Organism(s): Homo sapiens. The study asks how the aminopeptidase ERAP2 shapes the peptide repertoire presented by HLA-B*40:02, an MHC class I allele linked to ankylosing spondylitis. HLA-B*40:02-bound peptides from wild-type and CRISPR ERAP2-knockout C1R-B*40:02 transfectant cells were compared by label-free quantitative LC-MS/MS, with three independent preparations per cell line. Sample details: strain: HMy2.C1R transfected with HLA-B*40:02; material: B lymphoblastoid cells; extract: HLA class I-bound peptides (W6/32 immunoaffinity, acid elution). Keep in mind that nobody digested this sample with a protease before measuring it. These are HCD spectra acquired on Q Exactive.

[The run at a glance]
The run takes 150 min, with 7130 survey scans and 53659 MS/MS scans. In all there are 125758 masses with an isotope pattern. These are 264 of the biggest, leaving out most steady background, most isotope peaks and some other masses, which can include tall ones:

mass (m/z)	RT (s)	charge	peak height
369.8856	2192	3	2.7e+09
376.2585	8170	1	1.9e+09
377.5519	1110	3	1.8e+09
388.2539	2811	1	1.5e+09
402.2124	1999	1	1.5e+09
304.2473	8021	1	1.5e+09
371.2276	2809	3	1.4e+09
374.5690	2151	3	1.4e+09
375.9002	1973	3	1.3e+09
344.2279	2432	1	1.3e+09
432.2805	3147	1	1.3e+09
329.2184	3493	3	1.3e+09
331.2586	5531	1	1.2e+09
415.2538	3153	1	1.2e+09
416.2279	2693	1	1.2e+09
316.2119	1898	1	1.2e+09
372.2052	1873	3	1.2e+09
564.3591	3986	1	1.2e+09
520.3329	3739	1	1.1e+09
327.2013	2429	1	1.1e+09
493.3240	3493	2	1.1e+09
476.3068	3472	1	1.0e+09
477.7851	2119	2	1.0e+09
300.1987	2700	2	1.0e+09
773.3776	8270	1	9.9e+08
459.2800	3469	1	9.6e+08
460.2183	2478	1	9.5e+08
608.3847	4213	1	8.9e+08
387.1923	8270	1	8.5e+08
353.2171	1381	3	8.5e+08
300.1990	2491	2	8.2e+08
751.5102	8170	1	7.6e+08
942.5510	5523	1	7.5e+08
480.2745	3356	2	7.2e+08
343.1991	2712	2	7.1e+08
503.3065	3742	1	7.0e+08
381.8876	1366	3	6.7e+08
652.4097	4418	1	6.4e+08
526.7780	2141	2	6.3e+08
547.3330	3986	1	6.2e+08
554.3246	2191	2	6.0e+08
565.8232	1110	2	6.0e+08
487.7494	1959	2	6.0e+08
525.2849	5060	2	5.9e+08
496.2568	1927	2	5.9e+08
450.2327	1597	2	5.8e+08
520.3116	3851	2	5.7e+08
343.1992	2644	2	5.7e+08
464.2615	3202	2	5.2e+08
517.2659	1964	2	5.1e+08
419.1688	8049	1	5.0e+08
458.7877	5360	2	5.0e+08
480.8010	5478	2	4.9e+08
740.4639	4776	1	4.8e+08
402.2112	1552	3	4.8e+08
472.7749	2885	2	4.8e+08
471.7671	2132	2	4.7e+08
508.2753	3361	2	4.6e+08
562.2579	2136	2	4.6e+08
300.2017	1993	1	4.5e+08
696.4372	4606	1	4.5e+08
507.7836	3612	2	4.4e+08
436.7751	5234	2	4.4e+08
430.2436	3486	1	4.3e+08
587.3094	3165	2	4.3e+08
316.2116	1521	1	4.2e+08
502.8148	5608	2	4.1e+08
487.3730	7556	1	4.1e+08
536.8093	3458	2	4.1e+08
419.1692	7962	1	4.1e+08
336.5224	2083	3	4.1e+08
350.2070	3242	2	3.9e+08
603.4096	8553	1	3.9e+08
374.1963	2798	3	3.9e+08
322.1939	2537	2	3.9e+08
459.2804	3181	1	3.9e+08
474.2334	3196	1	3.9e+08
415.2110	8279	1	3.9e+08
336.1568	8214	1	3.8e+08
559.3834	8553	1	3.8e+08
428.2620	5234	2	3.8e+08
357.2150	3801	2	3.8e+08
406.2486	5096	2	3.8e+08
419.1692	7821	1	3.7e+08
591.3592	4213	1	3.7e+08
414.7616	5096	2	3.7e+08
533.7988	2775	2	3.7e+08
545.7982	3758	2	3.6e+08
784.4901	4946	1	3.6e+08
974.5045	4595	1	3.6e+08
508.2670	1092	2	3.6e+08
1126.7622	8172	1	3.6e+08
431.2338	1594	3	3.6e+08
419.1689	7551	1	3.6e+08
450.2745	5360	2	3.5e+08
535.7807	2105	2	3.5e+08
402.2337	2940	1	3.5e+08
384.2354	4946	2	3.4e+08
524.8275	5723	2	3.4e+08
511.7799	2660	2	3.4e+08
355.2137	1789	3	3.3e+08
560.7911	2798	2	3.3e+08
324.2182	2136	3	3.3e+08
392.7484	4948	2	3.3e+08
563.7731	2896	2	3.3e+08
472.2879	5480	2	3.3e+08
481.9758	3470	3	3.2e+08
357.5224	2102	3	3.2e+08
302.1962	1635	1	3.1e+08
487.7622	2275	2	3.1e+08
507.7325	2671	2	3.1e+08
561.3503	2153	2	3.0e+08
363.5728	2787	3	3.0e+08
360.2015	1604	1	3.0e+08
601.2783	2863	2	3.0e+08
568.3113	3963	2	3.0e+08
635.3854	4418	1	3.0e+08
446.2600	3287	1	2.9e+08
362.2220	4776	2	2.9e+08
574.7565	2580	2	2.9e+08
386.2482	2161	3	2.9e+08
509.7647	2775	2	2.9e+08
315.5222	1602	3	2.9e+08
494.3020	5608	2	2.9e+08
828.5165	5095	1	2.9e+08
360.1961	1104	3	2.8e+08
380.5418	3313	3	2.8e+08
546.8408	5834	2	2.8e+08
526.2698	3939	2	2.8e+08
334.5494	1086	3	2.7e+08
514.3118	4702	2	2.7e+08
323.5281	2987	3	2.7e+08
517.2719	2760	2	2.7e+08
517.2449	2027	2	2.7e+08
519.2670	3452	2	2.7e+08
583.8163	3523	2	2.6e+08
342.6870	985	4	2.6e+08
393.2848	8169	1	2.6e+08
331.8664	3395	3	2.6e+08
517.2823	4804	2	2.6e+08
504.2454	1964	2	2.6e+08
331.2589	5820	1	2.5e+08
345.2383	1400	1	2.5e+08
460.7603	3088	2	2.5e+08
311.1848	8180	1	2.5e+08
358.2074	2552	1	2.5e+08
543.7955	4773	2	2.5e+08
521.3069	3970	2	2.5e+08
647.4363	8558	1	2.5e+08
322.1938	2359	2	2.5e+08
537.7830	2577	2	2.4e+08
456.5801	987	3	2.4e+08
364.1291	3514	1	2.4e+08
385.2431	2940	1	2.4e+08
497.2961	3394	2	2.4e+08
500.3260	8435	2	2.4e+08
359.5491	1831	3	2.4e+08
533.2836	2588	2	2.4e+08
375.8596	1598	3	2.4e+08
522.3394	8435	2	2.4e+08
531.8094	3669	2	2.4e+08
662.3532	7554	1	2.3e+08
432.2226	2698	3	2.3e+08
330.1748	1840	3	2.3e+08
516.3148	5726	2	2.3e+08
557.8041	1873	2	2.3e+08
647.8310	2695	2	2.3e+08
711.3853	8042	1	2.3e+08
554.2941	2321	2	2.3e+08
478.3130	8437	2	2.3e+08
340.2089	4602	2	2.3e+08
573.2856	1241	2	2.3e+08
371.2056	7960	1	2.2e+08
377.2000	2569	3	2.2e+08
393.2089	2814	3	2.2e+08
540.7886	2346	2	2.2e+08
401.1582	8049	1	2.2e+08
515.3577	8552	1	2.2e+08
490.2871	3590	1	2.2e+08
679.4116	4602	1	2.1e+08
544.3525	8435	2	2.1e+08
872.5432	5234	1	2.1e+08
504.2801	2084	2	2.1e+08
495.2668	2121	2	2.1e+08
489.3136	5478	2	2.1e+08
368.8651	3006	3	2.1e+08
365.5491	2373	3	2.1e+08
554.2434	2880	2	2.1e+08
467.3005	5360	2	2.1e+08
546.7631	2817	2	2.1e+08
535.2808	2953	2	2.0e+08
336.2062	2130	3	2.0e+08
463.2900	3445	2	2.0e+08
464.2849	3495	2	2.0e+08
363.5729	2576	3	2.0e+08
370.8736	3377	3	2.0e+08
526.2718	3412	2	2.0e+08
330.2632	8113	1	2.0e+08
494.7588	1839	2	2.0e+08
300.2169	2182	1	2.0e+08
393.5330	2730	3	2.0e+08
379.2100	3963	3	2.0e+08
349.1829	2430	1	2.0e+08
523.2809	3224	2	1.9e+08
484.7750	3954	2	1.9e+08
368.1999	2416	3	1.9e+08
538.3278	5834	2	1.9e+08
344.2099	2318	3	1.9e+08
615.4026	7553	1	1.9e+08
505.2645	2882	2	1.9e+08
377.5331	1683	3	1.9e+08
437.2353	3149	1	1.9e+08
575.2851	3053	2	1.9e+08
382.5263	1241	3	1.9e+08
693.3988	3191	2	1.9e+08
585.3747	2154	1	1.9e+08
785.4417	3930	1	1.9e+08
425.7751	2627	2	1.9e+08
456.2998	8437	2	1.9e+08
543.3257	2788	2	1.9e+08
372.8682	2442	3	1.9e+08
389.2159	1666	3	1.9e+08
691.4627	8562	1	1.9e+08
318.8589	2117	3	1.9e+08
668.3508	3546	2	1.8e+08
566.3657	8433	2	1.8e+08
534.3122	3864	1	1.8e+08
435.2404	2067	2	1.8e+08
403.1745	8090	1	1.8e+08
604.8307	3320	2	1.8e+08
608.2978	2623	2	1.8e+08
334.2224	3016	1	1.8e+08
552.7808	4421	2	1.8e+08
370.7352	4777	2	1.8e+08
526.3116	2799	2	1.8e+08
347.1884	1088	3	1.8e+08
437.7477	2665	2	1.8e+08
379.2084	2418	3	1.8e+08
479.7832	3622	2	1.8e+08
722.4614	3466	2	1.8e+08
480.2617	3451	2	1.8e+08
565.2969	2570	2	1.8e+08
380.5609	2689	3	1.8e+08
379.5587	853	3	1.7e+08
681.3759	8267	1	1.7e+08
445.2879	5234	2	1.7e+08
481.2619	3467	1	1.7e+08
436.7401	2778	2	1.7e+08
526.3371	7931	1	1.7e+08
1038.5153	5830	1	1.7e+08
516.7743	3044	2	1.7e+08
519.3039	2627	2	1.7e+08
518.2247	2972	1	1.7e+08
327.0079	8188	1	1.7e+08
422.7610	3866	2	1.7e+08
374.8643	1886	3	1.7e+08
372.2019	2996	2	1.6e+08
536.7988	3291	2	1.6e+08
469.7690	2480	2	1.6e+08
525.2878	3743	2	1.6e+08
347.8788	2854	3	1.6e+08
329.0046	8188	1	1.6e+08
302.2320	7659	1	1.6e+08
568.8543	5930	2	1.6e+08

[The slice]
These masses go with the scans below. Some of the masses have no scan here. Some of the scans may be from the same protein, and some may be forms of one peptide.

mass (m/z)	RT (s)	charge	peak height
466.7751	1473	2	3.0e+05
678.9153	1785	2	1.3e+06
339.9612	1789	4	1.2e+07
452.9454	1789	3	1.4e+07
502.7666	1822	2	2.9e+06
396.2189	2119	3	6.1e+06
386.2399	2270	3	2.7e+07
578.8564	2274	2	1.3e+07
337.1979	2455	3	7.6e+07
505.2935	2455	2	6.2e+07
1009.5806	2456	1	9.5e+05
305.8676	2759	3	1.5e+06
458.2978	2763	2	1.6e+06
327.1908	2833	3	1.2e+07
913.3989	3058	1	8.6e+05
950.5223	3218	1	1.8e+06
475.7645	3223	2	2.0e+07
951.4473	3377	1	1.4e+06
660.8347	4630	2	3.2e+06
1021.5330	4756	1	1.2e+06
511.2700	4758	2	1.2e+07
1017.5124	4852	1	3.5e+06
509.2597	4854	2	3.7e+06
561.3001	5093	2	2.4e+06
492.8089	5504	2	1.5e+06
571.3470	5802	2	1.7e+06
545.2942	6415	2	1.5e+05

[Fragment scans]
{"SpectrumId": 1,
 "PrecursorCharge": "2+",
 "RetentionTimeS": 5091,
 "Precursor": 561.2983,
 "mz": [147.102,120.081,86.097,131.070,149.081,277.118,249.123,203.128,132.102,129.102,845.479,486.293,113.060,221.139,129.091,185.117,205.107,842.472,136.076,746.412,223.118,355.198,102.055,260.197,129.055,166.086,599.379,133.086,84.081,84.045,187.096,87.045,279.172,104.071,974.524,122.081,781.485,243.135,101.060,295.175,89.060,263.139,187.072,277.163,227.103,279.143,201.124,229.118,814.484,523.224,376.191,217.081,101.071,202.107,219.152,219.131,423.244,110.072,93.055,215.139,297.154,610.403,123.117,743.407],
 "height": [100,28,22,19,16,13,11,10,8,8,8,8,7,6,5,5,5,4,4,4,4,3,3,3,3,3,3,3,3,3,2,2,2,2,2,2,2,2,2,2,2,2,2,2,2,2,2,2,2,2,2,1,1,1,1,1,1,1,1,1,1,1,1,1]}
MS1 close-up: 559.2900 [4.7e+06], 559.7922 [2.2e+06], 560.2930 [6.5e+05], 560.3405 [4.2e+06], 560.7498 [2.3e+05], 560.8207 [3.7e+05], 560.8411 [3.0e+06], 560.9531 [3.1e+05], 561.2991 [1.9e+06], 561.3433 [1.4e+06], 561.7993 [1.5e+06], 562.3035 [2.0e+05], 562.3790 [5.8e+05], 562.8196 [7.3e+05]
Top hit: FEVM(ox)LPEKL
How sure: 99%
Alternatives: none close
Matched peaks: {"84.045": "E-H2O immonium", "84.081": "K-NH3 immonium", "86.097": "L/I immonium", "102.055": "E immonium", "120.081": "F immonium", "132.102": "y1", "249.123": "a2", "260.197": "y2", "277.118": "b2", "355.198": "internal PEK", "376.191": "b3", "423.244": "y7++", "486.293": "y4", "523.224": "b4", "599.379": "y5", "746.412": "y6", "781.485": "y7-CH4SO", "845.479": "y7", "974.524": "y8"}

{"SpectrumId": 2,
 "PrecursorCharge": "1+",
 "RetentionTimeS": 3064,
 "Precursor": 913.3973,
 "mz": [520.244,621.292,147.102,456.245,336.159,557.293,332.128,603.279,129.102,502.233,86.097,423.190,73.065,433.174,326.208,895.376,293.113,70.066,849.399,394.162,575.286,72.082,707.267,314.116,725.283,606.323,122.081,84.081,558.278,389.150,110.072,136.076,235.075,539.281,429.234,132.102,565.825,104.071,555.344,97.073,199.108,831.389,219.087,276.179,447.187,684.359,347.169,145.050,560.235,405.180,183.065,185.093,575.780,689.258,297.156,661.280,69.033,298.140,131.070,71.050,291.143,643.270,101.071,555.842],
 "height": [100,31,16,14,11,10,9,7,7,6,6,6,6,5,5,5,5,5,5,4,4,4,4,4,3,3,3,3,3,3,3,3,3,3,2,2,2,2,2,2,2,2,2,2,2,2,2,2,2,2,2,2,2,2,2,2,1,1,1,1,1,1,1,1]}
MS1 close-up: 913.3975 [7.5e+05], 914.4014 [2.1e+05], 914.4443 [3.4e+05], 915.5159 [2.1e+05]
Top hit: YETPSM(ox)GL
How sure: 99%
Alternatives: none close
Matched peaks: {"70.066": "P immonium", "86.097": "L/I immonium", "132.102": "y1", "136.076": "Y immonium", "185.093": "internal PS", "199.108": "internal TP", "235.075": "internal SM(ox)", "293.113": "b2", "314.116": "internal PSM(ox)-H2O", "332.128": "internal PSM(ox)", "336.159": "y3", "389.150": "internal PSM(ox)G", "394.162": "b3", "405.180": "y4-H2O", "423.190": "y4", "433.174": "internal TPSM(ox)", "456.245": "y5-CH4SO", "502.233": "y5-H2O", "520.244": "y5", "557.293": "y6-CH4SO", "560.235": "b5-H2O", "603.279": "y6-H2O", "621.292": "y6", "661.280": "b6-CH4SO", "707.267": "b6-H2O", "725.283": "b6", "849.399": "p-CH4SO"}

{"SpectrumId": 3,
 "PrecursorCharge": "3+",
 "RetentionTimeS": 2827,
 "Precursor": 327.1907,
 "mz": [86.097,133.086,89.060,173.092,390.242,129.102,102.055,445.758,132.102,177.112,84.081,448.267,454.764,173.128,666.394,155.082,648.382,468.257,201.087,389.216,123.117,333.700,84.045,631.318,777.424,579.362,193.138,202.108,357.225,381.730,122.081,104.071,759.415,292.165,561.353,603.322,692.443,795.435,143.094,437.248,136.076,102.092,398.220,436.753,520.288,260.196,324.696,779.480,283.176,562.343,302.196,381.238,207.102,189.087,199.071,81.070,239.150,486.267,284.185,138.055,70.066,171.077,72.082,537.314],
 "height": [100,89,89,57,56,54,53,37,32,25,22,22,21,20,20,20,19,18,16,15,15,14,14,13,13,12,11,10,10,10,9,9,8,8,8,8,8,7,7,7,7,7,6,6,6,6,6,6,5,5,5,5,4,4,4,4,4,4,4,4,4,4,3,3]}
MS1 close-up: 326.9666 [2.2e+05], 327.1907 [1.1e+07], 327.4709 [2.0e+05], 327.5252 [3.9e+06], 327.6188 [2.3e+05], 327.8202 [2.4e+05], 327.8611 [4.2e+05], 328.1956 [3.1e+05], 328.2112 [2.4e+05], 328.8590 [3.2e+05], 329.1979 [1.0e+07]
Top hit: AESLRYKL
How sure: 99%
Alternatives: none close
Matched peaks: {"84.045": "E-H2O immonium", "84.081": "K-NH3 immonium", "86.097": "L/I immonium", "102.055": "E immonium", "132.102": "y1", "136.076": "Y immonium", "173.092": "a2", "201.087": "b2", "260.196": "y2", "357.225": "internal SLR", "381.238": "y6-H2O++", "381.730": "y6-NH3++", "390.242": "y6++", "445.758": "y7-H2O++", "448.267": "internal RYK", "454.764": "y7++", "486.267": "internal ESLR", "520.288": "internal SLRY", "561.353": "y4-H2O", "579.362": "y4", "692.443": "y5", "779.480": "y6"}

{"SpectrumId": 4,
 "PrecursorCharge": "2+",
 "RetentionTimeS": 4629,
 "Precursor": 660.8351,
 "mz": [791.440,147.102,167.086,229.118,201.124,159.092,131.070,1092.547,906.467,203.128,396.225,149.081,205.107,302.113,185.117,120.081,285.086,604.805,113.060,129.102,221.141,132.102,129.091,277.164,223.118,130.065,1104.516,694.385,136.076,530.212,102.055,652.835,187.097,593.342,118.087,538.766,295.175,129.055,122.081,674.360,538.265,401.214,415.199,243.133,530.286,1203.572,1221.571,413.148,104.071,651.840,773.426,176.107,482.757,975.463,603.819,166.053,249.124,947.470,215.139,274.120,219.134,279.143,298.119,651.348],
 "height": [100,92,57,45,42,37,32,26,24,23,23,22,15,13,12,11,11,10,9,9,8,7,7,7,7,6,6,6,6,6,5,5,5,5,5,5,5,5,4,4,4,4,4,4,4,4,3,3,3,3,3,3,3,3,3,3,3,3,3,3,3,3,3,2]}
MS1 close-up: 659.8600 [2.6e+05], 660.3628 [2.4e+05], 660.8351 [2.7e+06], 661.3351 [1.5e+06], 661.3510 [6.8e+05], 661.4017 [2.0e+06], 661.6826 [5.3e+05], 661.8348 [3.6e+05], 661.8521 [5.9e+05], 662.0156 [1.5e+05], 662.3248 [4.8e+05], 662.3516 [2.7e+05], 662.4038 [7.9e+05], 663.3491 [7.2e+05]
Top hit: VEWDPTGRYVV
How sure: 99%
Alternatives: none close
Matched peaks: {"102.055": "E immonium", "118.087": "y1", "136.076": "Y immonium", "159.092": "W immonium", "201.124": "a2", "229.118": "b2", "274.120": "internal WD-CO", "302.113": "internal WD", "396.225": "y7++", "415.199": "b3", "538.265": "y9-NH3++", "538.766": "y9-NH3++ M+1", "593.342": "y5", "674.360": "internal PTGRYV", "694.385": "y6", "773.426": "y7-H2O", "791.440": "y7", "906.467": "y8", "1092.547": "y9", "1104.516": "b9", "1203.572": "b10"}

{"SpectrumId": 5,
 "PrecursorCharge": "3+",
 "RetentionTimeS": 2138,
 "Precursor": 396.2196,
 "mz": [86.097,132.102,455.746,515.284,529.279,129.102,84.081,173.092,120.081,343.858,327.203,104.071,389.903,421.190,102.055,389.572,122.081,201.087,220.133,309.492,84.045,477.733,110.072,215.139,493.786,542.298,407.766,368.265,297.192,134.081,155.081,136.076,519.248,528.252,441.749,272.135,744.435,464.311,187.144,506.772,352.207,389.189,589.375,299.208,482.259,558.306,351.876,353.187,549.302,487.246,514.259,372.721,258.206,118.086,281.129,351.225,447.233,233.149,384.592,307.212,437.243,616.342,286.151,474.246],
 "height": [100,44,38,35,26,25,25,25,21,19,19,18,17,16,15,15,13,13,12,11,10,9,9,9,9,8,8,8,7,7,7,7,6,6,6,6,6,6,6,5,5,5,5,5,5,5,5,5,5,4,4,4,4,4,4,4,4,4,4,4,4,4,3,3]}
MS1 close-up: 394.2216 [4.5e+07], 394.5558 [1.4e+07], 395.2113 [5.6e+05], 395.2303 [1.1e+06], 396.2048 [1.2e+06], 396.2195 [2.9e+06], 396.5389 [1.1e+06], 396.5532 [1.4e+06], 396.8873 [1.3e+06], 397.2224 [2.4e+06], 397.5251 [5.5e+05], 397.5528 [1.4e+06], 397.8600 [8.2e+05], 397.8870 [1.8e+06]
Top hit: AELEKERQAL
How sure: 99%
Alternatives: none close
Matched peaks: {"84.045": "E-H2O immonium", "84.081": "K-NH3 immonium", "86.097": "L/I immonium", "102.055": "E immonium", "132.102": "y1", "173.092": "a2", "201.087": "b2", "372.721": "y6++", "437.243": "y7++", "493.786": "y8++", "549.302": "y9-H2O++", "558.306": "y9++", "616.342": "y5", "744.435": "y6"}

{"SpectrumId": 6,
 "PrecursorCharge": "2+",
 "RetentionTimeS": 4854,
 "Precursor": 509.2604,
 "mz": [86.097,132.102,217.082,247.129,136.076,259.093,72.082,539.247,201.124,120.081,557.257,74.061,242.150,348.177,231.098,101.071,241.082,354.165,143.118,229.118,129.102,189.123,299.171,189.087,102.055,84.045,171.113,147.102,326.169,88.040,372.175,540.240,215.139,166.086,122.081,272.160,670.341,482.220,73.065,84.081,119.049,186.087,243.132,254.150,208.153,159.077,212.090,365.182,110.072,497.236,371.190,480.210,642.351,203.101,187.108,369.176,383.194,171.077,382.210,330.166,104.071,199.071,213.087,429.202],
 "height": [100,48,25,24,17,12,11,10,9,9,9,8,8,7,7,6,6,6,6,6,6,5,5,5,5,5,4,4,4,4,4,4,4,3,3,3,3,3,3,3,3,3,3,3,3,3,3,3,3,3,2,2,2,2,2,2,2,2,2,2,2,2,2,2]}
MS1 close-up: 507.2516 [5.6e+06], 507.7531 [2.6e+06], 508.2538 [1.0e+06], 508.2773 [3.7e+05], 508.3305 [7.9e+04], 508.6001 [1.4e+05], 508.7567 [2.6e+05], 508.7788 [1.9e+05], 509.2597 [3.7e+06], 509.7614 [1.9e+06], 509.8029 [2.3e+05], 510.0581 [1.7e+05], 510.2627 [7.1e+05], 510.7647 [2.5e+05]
Top hit: EEIQGLTDL
How sure: 99%
Alternatives: none close
Matched peaks: {"74.061": "T immonium", "84.045": "E-H2O immonium", "86.097": "L/I immonium", "88.040": "D immonium", "101.071": "Q immonium", "102.055": "a1", "132.102": "y1", "143.118": "internal GL-CO", "171.113": "internal GL", "186.087": "internal QG", "189.087": "internal TD-CO", "199.071": "internal TD-H2O", "215.139": "internal LT", "217.082": "internal TD", "229.118": "y2-H2O", "231.098": "a2", "241.082": "b2-H2O", "242.150": "internal IQ", "243.132": "internal EI", "247.129": "y2", "254.150": "internal GLT-H2O", "259.093": "b2", "272.160": "internal GLT", "299.171": "internal IQG", "330.166": "y3-H2O", "348.177": "y3", "354.165": "b3-H2O", "371.190": "internal EIQ", "372.175": "b3", "482.220": "b4-H2O", "539.247": "b5-H2O", "557.257": "b5", "670.341": "b6"}

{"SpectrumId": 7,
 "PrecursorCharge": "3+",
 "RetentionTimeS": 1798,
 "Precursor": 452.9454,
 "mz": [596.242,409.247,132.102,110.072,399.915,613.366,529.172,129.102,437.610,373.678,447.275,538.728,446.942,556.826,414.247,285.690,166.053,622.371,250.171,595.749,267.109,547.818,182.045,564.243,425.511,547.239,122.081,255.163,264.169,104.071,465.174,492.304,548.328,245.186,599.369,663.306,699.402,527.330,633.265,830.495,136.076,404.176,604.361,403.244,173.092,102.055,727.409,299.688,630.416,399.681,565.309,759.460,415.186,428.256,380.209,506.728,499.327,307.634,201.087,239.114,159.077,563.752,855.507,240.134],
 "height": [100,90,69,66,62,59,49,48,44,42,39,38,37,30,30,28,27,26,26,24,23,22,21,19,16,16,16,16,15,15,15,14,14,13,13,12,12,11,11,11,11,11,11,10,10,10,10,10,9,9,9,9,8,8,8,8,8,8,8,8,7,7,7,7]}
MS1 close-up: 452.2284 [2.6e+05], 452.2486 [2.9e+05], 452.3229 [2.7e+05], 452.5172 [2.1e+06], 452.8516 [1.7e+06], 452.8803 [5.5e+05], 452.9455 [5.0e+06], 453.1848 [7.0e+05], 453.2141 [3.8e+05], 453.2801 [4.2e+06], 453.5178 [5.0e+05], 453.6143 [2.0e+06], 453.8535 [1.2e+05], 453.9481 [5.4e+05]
Top hit: REKLAEKKELL
How sure: 99%
Alternatives: none close
Matched peaks: {"102.055": "E immonium", "132.102": "y1", "245.186": "y2", "255.163": "b4-H2O++", "264.169": "b4++", "299.688": "b5++", "414.247": "b3", "428.256": "b7++", "446.942": "p-H2O+++", "447.275": "p-NH3+++", "492.304": "b8++", "499.327": "internal KKEL", "527.330": "b4", "547.818": "b9-H2O++", "556.826": "b9++", "604.361": "b10-H2O++", "613.366": "b10++", "630.416": "y5", "727.409": "b6", "759.460": "y6", "830.495": "y7", "855.507": "b7"}

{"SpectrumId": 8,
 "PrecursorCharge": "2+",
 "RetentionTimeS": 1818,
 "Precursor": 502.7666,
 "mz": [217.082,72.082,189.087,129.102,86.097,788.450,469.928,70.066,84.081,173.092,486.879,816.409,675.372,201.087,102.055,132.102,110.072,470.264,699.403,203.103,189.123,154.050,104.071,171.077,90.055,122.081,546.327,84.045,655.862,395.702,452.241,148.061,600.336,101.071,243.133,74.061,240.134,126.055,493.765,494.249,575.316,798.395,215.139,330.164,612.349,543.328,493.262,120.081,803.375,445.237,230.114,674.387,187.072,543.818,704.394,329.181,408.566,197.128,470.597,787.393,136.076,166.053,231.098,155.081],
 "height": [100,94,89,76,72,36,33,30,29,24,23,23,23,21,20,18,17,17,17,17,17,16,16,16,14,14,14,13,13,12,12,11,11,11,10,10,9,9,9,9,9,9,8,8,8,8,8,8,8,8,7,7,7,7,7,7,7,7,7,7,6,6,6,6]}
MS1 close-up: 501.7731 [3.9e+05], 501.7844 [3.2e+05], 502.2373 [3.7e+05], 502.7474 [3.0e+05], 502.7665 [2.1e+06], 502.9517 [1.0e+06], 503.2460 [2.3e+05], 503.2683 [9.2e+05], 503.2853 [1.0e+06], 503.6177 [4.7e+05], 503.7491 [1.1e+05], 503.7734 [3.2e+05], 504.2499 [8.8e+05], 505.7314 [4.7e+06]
Top hit: SELEKTQVA
How sure: 99%
Alternatives: none close
Matched peaks: {"72.082": "V immonium", "74.061": "T immonium", "84.045": "E-H2O immonium", "84.081": "K-NH3 immonium", "86.097": "L/I immonium", "90.055": "y1", "101.071": "Q immonium", "102.055": "E immonium", "189.087": "a2", "189.123": "y2", "215.139": "internal EL-CO", "217.082": "b2", "230.114": "internal TQ", "243.133": "internal EL", "329.181": "y6-H2O++", "330.164": "b3", "493.765": "p-H2O++", "494.249": "p-NH3++", "546.327": "y5", "675.372": "y6", "788.450": "y7", "798.395": "b7-H2O", "816.409": "b7"}

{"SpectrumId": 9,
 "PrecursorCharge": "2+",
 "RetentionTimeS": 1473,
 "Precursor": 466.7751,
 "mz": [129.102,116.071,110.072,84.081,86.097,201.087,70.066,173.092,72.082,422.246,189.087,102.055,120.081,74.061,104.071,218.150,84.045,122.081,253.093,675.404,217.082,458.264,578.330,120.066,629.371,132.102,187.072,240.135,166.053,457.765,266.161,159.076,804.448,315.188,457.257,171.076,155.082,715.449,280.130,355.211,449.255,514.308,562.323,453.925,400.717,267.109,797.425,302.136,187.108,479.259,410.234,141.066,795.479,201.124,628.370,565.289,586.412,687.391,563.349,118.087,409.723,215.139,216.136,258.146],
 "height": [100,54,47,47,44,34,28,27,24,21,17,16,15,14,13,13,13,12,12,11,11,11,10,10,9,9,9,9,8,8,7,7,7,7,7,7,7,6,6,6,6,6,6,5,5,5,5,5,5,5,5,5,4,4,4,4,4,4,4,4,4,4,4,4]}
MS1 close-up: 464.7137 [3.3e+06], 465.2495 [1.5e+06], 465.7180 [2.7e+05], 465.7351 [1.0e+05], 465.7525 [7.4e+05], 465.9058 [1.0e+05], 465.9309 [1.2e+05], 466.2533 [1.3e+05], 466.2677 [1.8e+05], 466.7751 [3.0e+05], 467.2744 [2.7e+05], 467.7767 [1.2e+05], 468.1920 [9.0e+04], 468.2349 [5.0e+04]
Top hit: KELASKSGL
How sure: 70%
Alternatives: KELSKAKE (20%)
Matched peaks for the leading candidate: {"84.045": "E-H2O immonium", "84.081": "K-NH3 immonium", "86.097": "L/I immonium", "102.055": "E immonium", "132.102": "y1", "240.135": "b2-H2O", "258.146": "b2", "457.765": "p-H2O++", "458.264": "p-NH3++", "562.323": "y6", "675.404": "y7", "804.448": "y8"}

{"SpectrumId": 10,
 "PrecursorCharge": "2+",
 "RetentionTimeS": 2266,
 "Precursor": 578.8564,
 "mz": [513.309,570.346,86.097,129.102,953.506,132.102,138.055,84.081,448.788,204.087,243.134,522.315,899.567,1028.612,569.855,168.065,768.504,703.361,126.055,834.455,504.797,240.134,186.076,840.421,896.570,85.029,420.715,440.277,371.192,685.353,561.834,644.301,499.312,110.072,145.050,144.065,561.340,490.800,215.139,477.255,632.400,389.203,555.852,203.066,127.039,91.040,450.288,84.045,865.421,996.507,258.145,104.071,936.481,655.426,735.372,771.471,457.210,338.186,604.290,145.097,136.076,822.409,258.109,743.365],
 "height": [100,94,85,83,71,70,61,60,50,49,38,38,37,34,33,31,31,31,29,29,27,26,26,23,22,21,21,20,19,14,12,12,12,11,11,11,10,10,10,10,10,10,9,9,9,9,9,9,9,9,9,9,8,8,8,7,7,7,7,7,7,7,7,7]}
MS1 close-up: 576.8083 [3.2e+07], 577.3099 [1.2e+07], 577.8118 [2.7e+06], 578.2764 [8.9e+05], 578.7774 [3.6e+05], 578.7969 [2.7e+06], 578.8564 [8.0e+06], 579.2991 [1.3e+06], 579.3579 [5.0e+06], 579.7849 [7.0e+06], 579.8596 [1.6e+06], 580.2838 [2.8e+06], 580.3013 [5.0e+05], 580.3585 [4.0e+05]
Top hit: KEKRIIQEL
How sure: 99%
Alternatives: none close
Matched peaks: {"84.045": "E-H2O immonium", "84.081": "K-NH3 immonium", "86.097": "L/I immonium", "132.102": "y1", "240.134": "b2-H2O", "243.134": "y2-H2O", "258.109": "internal QE", "258.145": "b2", "371.192": "y3-H2O", "389.203": "y3", "440.277": "b7-NH3++", "448.788": "b7++", "450.288": "y7++", "504.797": "b8-NH3++", "513.309": "b8++", "569.855": "p-H2O++", "570.346": "p-NH3++", "655.426": "b5", "768.504": "b6", "771.471": "y6", "896.570": "b7", "899.567": "y7", "1028.612": "y8"}

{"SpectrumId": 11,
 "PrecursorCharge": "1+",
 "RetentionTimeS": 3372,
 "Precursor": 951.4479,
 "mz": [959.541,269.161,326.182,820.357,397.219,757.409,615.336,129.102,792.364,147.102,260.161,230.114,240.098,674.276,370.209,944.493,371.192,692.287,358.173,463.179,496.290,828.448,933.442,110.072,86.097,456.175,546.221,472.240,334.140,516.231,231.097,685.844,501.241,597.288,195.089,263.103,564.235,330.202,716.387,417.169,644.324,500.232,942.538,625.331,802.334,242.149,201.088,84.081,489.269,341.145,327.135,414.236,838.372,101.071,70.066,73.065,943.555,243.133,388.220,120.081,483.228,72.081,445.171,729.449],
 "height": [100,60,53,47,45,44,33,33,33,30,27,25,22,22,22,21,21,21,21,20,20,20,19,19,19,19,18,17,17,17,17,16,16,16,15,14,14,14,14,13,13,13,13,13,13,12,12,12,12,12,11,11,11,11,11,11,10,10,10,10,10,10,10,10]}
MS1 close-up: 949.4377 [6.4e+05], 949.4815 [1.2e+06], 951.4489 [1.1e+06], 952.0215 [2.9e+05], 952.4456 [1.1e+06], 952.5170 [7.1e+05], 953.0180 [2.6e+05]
Top hit: FDAETQQL
How sure: 90%
Alternatives: none close
Matched peaks: {"86.097": "L/I immonium", "101.071": "Q immonium", "120.081": "F immonium", "242.149": "y2-H2O", "260.161": "y2", "263.103": "b2", "334.140": "b3", "358.173": "internal TQQ", "370.209": "y3-H2O", "388.220": "y3", "445.171": "b4-H2O", "463.179": "b4", "472.240": "y4-NH3", "489.269": "y4", "546.221": "b5-H2O", "564.235": "b5", "674.276": "b6-H2O", "692.287": "b6", "802.334": "b7-H2O", "820.357": "b7", "933.442": "p-H2O"}

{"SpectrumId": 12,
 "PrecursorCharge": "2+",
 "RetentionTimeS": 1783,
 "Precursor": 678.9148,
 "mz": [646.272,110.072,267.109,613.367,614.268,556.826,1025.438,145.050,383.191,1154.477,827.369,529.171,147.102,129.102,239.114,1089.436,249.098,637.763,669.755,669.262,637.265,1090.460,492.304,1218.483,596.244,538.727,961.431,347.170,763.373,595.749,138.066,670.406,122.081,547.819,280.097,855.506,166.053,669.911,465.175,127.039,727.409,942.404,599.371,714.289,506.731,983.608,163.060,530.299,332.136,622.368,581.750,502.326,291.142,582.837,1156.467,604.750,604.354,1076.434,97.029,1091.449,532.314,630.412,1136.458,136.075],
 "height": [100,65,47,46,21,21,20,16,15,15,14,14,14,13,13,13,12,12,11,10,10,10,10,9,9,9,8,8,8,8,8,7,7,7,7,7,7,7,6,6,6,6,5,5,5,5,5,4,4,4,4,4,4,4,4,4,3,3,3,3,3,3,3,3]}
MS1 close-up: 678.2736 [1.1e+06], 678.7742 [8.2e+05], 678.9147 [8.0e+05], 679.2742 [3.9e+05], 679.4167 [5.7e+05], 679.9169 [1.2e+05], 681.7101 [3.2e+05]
Same neutral mass as scan 7, at another charge and at about the same time. Shared peaks include scan 7's b6, b7, b8++, b9++, b10++ and y5.
Top hit: REKLAEKKELL
How sure: 98%
Alternatives: none close
Matched peaks: {"492.304": "b8++", "502.326": "y4", "547.819": "b9-H2O++", "556.826": "b9++", "604.354": "b10-H2O++", "613.367": "b10++", "630.412": "y5", "669.911": "p-H2O++", "670.406": "p-NH3++", "727.409": "b6", "855.506": "b7", "983.608": "b8"}

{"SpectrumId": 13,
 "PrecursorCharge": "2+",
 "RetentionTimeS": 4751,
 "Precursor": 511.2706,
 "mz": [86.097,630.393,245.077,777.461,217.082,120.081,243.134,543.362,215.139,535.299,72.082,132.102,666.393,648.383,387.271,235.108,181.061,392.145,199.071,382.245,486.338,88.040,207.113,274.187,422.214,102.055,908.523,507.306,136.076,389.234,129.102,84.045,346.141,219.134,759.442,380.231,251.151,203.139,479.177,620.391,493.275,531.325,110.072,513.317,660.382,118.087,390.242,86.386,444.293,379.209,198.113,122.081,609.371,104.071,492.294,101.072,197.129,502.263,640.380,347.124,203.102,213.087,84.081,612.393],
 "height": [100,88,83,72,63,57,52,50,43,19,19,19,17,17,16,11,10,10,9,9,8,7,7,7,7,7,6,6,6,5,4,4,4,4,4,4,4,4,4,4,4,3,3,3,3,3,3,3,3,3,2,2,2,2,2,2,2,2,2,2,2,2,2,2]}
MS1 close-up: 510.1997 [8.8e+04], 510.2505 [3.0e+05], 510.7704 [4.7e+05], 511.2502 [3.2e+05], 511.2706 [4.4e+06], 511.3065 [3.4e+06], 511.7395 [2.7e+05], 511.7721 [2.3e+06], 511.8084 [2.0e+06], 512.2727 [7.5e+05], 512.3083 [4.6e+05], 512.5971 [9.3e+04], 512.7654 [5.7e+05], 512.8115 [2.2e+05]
Top hit: DEFSGVLRV
How sure: 99%
Alternatives: none close
Matched peaks: {"72.082": "V immonium", "84.045": "E-H2O immonium", "86.097": "L/I immonium", "88.040": "a1", "102.055": "E immonium", "118.087": "y1", "120.081": "F immonium", "207.113": "internal FS-CO", "217.082": "a2", "235.108": "internal FS", "245.077": "b2", "274.187": "y2", "380.231": "y7-H2O++", "387.271": "y3", "389.234": "y7++", "392.145": "b3", "479.177": "b4", "486.338": "y4", "502.263": "p-H2O++", "543.362": "y5", "630.393": "y6", "777.461": "y7"}
Apparently also in the isolation window: IEIGVQHIL/2 at m/z 511.31, with y1 132.102, b2 243.134, y3 382.245, y5 609.371, y6 666.393, y8 908.523

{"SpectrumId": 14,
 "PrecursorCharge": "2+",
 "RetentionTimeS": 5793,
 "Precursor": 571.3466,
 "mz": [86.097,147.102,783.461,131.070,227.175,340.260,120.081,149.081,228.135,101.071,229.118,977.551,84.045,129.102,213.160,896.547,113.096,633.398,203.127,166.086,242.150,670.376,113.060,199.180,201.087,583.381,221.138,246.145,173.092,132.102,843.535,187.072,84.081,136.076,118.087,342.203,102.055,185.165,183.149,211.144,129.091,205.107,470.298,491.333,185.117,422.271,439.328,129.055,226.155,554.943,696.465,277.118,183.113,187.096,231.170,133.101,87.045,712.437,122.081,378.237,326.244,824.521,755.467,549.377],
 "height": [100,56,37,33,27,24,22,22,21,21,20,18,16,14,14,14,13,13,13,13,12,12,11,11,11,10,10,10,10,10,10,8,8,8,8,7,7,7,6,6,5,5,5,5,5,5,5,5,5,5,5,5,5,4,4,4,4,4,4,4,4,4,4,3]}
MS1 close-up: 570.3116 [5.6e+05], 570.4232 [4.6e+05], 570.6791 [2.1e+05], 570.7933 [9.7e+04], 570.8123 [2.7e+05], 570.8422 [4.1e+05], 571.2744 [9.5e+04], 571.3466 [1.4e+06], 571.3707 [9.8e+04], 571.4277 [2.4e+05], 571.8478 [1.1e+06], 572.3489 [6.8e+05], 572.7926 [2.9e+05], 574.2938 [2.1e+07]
Top hit: AELKDLLLQV
How sure: 99%
Alternatives: none close
Matched peaks: {"84.045": "E-H2O immonium", "84.081": "K-NH3 immonium", "86.097": "L/I immonium", "101.071": "Q immonium", "102.055": "E immonium", "118.087": "y1", "173.092": "a2", "201.087": "b2", "228.135": "y2-H2O", "229.118": "y2-NH3", "246.145": "y2", "340.260": "internal LLL", "342.203": "y3-NH3", "470.298": "internal LKDL", "670.376": "b6", "755.467": "a7", "783.461": "b7", "896.547": "b8"}

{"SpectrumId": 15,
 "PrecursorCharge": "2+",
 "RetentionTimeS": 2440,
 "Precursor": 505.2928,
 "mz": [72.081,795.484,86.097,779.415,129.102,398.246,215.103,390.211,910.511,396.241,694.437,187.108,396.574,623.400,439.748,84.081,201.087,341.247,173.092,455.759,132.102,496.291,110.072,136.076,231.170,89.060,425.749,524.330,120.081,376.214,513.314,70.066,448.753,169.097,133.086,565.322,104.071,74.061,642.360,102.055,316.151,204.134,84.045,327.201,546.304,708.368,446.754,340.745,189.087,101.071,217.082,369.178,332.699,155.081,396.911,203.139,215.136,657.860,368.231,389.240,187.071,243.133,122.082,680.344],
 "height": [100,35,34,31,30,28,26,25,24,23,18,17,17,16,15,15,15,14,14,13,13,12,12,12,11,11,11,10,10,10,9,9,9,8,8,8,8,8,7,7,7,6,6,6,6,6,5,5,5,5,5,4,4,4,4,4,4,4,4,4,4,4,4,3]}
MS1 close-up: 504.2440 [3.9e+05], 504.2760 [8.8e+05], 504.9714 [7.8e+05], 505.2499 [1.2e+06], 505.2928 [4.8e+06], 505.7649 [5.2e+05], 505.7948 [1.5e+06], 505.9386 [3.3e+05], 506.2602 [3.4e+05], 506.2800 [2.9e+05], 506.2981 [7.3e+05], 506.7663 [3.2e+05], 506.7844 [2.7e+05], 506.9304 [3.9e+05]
Top hit: VDTAVRHVL
How sure: 99%
Alternatives: none close
Matched peaks: {"72.081": "V immonium", "74.061": "T immonium", "86.097": "L/I immonium", "110.072": "H immonium", "132.102": "y1", "155.081": "internal TA-H2O", "173.092": "internal TA", "187.108": "a2", "189.087": "internal DT-CO", "215.103": "b2", "217.082": "internal DT", "231.170": "y2", "316.151": "b3", "368.231": "y3", "369.178": "b4-H2O", "389.240": "y7-H2O++", "390.211": "b7++", "398.246": "y7++", "439.748": "b8++", "446.754": "y8-H2O++", "455.759": "y8++", "496.291": "p-H2O++", "524.330": "y4", "623.400": "y5", "642.360": "b6", "694.437": "y6", "779.415": "b7", "795.484": "y7", "910.511": "y8"}

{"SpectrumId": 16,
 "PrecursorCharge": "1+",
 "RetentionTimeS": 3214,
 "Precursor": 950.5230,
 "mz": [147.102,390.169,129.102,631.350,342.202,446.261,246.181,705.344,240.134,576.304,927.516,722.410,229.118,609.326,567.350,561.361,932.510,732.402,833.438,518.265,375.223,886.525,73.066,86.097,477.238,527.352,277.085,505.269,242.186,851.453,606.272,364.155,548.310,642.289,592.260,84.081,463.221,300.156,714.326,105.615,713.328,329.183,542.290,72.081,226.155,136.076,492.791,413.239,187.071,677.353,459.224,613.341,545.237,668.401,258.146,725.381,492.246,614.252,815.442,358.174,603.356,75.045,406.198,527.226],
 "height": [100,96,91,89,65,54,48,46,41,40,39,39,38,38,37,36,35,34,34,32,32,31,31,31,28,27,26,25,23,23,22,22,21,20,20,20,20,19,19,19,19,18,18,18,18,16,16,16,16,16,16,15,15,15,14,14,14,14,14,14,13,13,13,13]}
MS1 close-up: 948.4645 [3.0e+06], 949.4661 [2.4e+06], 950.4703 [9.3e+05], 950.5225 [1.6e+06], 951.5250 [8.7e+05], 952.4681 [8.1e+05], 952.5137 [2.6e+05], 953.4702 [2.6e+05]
Top hit: VELYAEKV
How sure: 99%
Alternatives: none close
Matched peaks: {"72.081": "V immonium", "84.081": "K-NH3 immonium", "86.097": "L/I immonium", "136.076": "Y immonium", "229.118": "b2", "246.181": "y2", "329.183": "internal AEK", "342.202": "b3", "375.223": "y3", "406.198": "internal ELY", "446.261": "y4", "477.238": "internal ELYA", "492.246": "internal YAEK", "505.269": "b4", "548.310": "a5", "576.304": "b5", "609.326": "y5", "677.353": "a6", "705.344": "b6", "722.410": "y6", "833.438": "b7", "851.453": "y7", "932.510": "p-H2O"}

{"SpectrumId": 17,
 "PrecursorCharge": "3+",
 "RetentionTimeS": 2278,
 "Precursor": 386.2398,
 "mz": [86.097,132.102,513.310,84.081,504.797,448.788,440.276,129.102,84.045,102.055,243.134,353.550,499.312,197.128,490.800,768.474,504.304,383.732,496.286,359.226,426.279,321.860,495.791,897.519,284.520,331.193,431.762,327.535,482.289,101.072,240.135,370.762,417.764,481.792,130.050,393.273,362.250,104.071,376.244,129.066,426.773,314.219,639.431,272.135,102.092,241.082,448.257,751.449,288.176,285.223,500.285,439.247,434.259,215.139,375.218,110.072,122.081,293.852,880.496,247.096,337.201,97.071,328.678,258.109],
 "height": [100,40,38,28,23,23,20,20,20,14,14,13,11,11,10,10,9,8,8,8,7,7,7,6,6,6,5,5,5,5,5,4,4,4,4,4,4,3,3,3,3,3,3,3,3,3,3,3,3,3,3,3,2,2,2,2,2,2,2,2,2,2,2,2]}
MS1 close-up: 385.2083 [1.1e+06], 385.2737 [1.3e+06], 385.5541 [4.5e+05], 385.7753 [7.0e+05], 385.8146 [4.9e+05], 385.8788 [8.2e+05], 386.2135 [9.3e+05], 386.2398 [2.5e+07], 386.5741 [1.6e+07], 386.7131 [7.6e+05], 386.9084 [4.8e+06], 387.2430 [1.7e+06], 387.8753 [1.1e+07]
Same neutral mass as scan 10, in a different charge state and at about the same time. Shared peaks include that scan's b7++, b8++ and y1.
Top hit: KEKRIIQEL
How sure: 80%
Alternatives: anything else (20%)
Matched peaks: {"84.045": "E-H2O immonium", "84.081": "K-NH3 immonium", "86.097": "L/I immonium", "101.072": "Q immonium", "102.055": "E immonium", "132.102": "y1", "240.135": "b2-H2O", "243.134": "y2-H2O", "258.109": "internal QE", "376.244": "b6-NH3++", "440.276": "b7-NH3++", "448.788": "b7++", "504.304": "b8-H2O++", "504.797": "b8-NH3++", "513.310": "b8++"}

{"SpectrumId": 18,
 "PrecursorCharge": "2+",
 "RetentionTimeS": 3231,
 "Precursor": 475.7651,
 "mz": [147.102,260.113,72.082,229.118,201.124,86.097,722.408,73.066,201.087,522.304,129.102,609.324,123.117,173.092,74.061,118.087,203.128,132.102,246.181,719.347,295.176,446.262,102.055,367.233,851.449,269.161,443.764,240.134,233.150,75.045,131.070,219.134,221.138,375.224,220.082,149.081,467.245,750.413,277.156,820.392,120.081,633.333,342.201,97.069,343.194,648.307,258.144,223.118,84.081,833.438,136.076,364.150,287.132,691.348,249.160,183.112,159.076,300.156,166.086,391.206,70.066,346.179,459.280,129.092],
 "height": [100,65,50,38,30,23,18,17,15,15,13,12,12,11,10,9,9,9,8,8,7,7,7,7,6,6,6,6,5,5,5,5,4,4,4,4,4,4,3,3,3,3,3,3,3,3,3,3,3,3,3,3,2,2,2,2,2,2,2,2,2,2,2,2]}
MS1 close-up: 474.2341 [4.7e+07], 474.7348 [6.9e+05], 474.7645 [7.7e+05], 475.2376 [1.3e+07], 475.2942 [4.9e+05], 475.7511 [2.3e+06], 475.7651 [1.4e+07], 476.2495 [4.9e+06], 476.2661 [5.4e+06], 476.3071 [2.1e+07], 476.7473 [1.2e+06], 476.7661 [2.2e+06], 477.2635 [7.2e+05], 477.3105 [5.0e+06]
The same neutral mass as scan 16, in a different charge state and at about the same time. Shared peaks include scan 16's b3, b7, y2, y3, y4, y5, y6 and y7.
Top hit: VELYAEKV
How sure: 99%
Alternatives: none close
Matched peaks: {"72.082": "V immonium", "84.081": "K-NH3 immonium", "86.097": "L/I immonium", "102.055": "E immonium", "118.087": "y1", "136.076": "Y immonium", "201.124": "a2", "229.118": "b2", "246.181": "y2", "342.201": "b3", "364.150": "internal YAE", "375.224": "y3", "446.262": "y4", "467.245": "p-NH3++", "609.324": "y5", "722.408": "y6", "833.438": "b7", "851.449": "y7"}

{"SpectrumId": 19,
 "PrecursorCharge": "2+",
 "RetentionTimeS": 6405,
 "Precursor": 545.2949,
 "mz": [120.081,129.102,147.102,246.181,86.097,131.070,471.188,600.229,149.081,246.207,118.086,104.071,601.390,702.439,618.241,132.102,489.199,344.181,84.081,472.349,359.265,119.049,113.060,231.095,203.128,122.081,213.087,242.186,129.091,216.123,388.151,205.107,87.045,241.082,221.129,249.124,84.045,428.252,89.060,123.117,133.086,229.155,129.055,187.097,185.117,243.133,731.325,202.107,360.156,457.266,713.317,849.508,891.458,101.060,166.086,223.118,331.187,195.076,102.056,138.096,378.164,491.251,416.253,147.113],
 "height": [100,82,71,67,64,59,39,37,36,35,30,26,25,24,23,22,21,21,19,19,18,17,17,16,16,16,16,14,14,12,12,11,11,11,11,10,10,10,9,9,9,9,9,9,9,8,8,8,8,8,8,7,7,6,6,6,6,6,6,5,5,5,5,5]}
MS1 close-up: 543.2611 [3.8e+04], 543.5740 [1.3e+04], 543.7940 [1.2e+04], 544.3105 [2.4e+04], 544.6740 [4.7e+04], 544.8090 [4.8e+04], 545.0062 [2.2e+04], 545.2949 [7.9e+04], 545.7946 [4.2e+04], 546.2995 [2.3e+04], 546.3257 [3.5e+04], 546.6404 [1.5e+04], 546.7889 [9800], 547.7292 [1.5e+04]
Top hit: (pyro)-QEFTELLKV
How sure: 99%
Alternatives: none close
Matched peaks: {"84.045": "a1", "84.081": "K-NH3 immonium", "86.097": "L/I immonium", "102.056": "E immonium", "118.086": "y1", "120.081": "F immonium", "213.087": "a2", "221.129": "internal FT-CO", "229.155": "y2-NH3", "241.082": "b2", "242.186": "internal LK", "243.133": "internal EL", "246.181": "y2", "249.124": "internal FT", "344.181": "internal TEL", "359.265": "y3", "360.156": "a3", "378.164": "internal EFT", "388.151": "b3", "416.253": "y7-H2O++", "457.266": "internal TELL", "471.188": "b4-H2O", "472.349": "y4", "489.199": "b4", "491.251": "internal FTEL", "600.229": "b5-H2O", "601.390": "y5", "618.241": "b5", "702.439": "y6", "713.317": "b6-H2O", "731.325": "b6", "849.508": "y7"}

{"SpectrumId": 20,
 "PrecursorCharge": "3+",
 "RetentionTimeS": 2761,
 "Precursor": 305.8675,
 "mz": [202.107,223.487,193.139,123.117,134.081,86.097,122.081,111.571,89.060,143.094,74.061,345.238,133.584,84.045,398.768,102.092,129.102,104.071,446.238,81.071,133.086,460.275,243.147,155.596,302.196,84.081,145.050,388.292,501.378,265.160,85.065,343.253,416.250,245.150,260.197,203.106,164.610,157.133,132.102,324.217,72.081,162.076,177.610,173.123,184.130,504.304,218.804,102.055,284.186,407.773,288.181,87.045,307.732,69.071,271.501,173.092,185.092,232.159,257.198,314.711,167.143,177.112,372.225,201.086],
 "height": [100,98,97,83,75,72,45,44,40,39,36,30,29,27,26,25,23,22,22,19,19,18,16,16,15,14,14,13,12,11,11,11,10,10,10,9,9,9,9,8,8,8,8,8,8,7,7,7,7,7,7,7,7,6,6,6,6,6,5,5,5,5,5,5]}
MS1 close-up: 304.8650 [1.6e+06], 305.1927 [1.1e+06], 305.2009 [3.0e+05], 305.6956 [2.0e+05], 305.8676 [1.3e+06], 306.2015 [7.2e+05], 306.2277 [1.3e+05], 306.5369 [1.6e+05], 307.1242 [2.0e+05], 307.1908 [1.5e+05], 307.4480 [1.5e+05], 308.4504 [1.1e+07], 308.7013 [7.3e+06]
Top hit: TEALIKKL
How sure: 99%
Alternatives: none close
Matched peaks: {"74.061": "a1", "84.045": "E-H2O immonium", "84.081": "K-NH3 immonium", "86.097": "L/I immonium", "102.055": "E immonium", "132.102": "y1", "203.106": "a2", "260.197": "y2", "307.732": "y5++", "343.253": "y6++", "388.292": "y3", "398.768": "y7-H2O++", "407.773": "y7++", "501.378": "y4"}

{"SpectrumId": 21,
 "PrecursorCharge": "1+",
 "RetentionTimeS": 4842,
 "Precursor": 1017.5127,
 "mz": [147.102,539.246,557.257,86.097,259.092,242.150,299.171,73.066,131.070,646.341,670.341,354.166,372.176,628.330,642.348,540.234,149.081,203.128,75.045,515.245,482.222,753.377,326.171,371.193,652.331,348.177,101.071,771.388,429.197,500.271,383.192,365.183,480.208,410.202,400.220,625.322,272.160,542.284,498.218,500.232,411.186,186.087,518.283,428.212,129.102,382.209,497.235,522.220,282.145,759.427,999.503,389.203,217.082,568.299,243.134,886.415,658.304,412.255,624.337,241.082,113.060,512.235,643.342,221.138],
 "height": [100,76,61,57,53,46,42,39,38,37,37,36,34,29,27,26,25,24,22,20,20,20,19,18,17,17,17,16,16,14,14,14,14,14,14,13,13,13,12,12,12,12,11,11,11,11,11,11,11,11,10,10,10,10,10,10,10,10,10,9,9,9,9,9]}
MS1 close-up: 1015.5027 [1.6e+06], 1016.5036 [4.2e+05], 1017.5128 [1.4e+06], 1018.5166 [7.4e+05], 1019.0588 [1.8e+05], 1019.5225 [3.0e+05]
The same neutral mass as scan 6, at another charge and at about the same time. Shared peaks include scan 6's b2, b3, b5, b6 and y3.
Top hit: EEIQGLTDL
How sure: 99%
Alternatives: none close
Matched peaks: {"86.097": "L/I immonium", "101.071": "Q immonium", "186.087": "internal QG", "217.082": "internal TD", "242.150": "internal IQ", "243.134": "internal EI", "259.092": "b2", "272.160": "internal GLT", "299.171": "internal IQG", "348.177": "y3", "371.193": "internal EIQ", "372.176": "b3", "400.220": "internal QGLT", "412.255": "internal IQGL", "428.212": "internal EIQG", "482.222": "b4-H2O", "500.232": "b4", "500.271": "y5-H2O", "518.283": "y5", "539.246": "b5-H2O", "540.234": "b5-NH3", "557.257": "b5", "628.330": "y6-H2O", "642.348": "a6", "646.341": "y6", "652.331": "b6-H2O", "670.341": "b6", "753.377": "b7-H2O", "759.427": "y7", "771.388": "b7", "886.415": "b8", "999.503": "p-H2O"}

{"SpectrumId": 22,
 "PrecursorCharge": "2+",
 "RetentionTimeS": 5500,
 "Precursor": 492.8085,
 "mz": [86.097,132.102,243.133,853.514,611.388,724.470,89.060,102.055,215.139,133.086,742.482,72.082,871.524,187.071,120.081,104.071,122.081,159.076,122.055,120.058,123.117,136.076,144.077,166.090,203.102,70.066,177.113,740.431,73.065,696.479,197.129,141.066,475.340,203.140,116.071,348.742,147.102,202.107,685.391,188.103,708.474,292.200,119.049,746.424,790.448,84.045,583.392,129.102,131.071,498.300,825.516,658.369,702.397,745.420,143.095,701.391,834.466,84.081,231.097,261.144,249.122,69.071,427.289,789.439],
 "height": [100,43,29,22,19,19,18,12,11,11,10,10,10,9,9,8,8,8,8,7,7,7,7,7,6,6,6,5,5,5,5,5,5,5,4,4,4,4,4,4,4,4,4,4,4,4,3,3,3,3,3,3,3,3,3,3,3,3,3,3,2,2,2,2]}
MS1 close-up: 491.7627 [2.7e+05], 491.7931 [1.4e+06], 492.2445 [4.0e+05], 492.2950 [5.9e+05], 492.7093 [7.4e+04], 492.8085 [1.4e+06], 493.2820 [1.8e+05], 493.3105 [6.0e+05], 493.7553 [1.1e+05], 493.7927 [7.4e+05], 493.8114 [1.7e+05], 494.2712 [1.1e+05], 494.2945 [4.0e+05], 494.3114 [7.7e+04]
Top hit: IEVRLLEL
How sure: 55%
Alternatives: IDRLILEL (45%)
Matched peaks for the leading candidate: {"72.082": "V immonium", "84.045": "E-H2O immonium", "86.097": "L/I immonium", "102.055": "E immonium", "132.102": "y1", "215.139": "a2", "243.133": "b2", "261.144": "y2", "498.300": "b4", "583.392": "a5", "611.388": "b5", "696.479": "a6", "724.470": "b6", "742.482": "y6", "825.516": "a7", "853.514": "b7", "871.524": "y7"}

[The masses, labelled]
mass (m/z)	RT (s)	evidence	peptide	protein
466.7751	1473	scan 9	KELASKSGL (uncertain)	AK6, if the peptide is right
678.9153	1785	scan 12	REKLAEKKELL	IKBKG
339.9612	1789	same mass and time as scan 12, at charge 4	REKLAEKKELL	IKBKG
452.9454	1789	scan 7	REKLAEKKELL	IKBKG
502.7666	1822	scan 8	SELEKTQVA	CNTRL
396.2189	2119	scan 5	AELEKERQAL	CNTRL
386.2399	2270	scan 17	KEKRIIQEL (uncertain)	SACS, if the peptide is right
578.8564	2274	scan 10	KEKRIIQEL	SACS
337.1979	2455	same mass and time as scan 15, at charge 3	VDTAVRHVL	RPS3
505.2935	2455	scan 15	VDTAVRHVL	RPS3
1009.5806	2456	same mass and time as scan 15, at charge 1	VDTAVRHVL	RPS3
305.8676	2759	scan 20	TEALIKKL	CNTRL
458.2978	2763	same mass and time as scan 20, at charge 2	TEALIKKL	CNTRL
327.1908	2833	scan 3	AESLRYKL	RPS3
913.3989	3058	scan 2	YETPSM(ox)GL	EIF3B
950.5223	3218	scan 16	VELYAEKV	RPS3
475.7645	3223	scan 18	VELYAEKV	RPS3
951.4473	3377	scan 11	FDAETQQL	MIF4GD
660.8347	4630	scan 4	VEWDPTGRYVV	EIF3B
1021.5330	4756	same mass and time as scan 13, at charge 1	DEFSGVLRV	SACS
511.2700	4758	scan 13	DEFSGVLRV	SACS
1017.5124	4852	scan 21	EEIQGLTDL	CNTRL
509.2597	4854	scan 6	EEIQGLTDL	CNTRL
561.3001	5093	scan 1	FEVM(ox)LPEKL	SACS
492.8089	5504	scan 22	IEVRLLEL (uncertain)	DYRK1A, if the peptide is right
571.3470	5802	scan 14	AELKDLLLQV	WEE1
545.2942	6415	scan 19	(pyro)-QEFTELLKV	WEE1

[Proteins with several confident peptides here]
- Scans 1, 10 and 13: 3 peptides of Sacsin (SACS, Q9NZJ4). These scans cover residues 916-924, 2086-2094 and 3548-3556 of its 4579 residues. Scan 17 may belong here too.
- Scans 2 and 4: 2 peptides of Eukaryotic translation initiation factor 3 subunit B (EIF3B, P55884). These scans cover residues 449-456 and 657-667 of its 814 residues.
- Scans 3, 15, 16 and 18: 3 peptides of Small ribosomal subunit protein uS3 (RPS3, P23396). These scans cover residues 84-91, 102-109 and 168-176 of its 243 residues.
- Scans 5, 6, 8, 20 and 21: 4 peptides of Centriolin (CNTRL, Q7Z7A1). These scans cover residues 84-91, 742-751, 927-935 and 1724-1732 of its 2325 residues.
- Scans 14 and 19: 2 peptides of Wee1-like protein kinase (WEE1, P30291). These scans cover residues 401-410 and 540-548 of its 646 residues.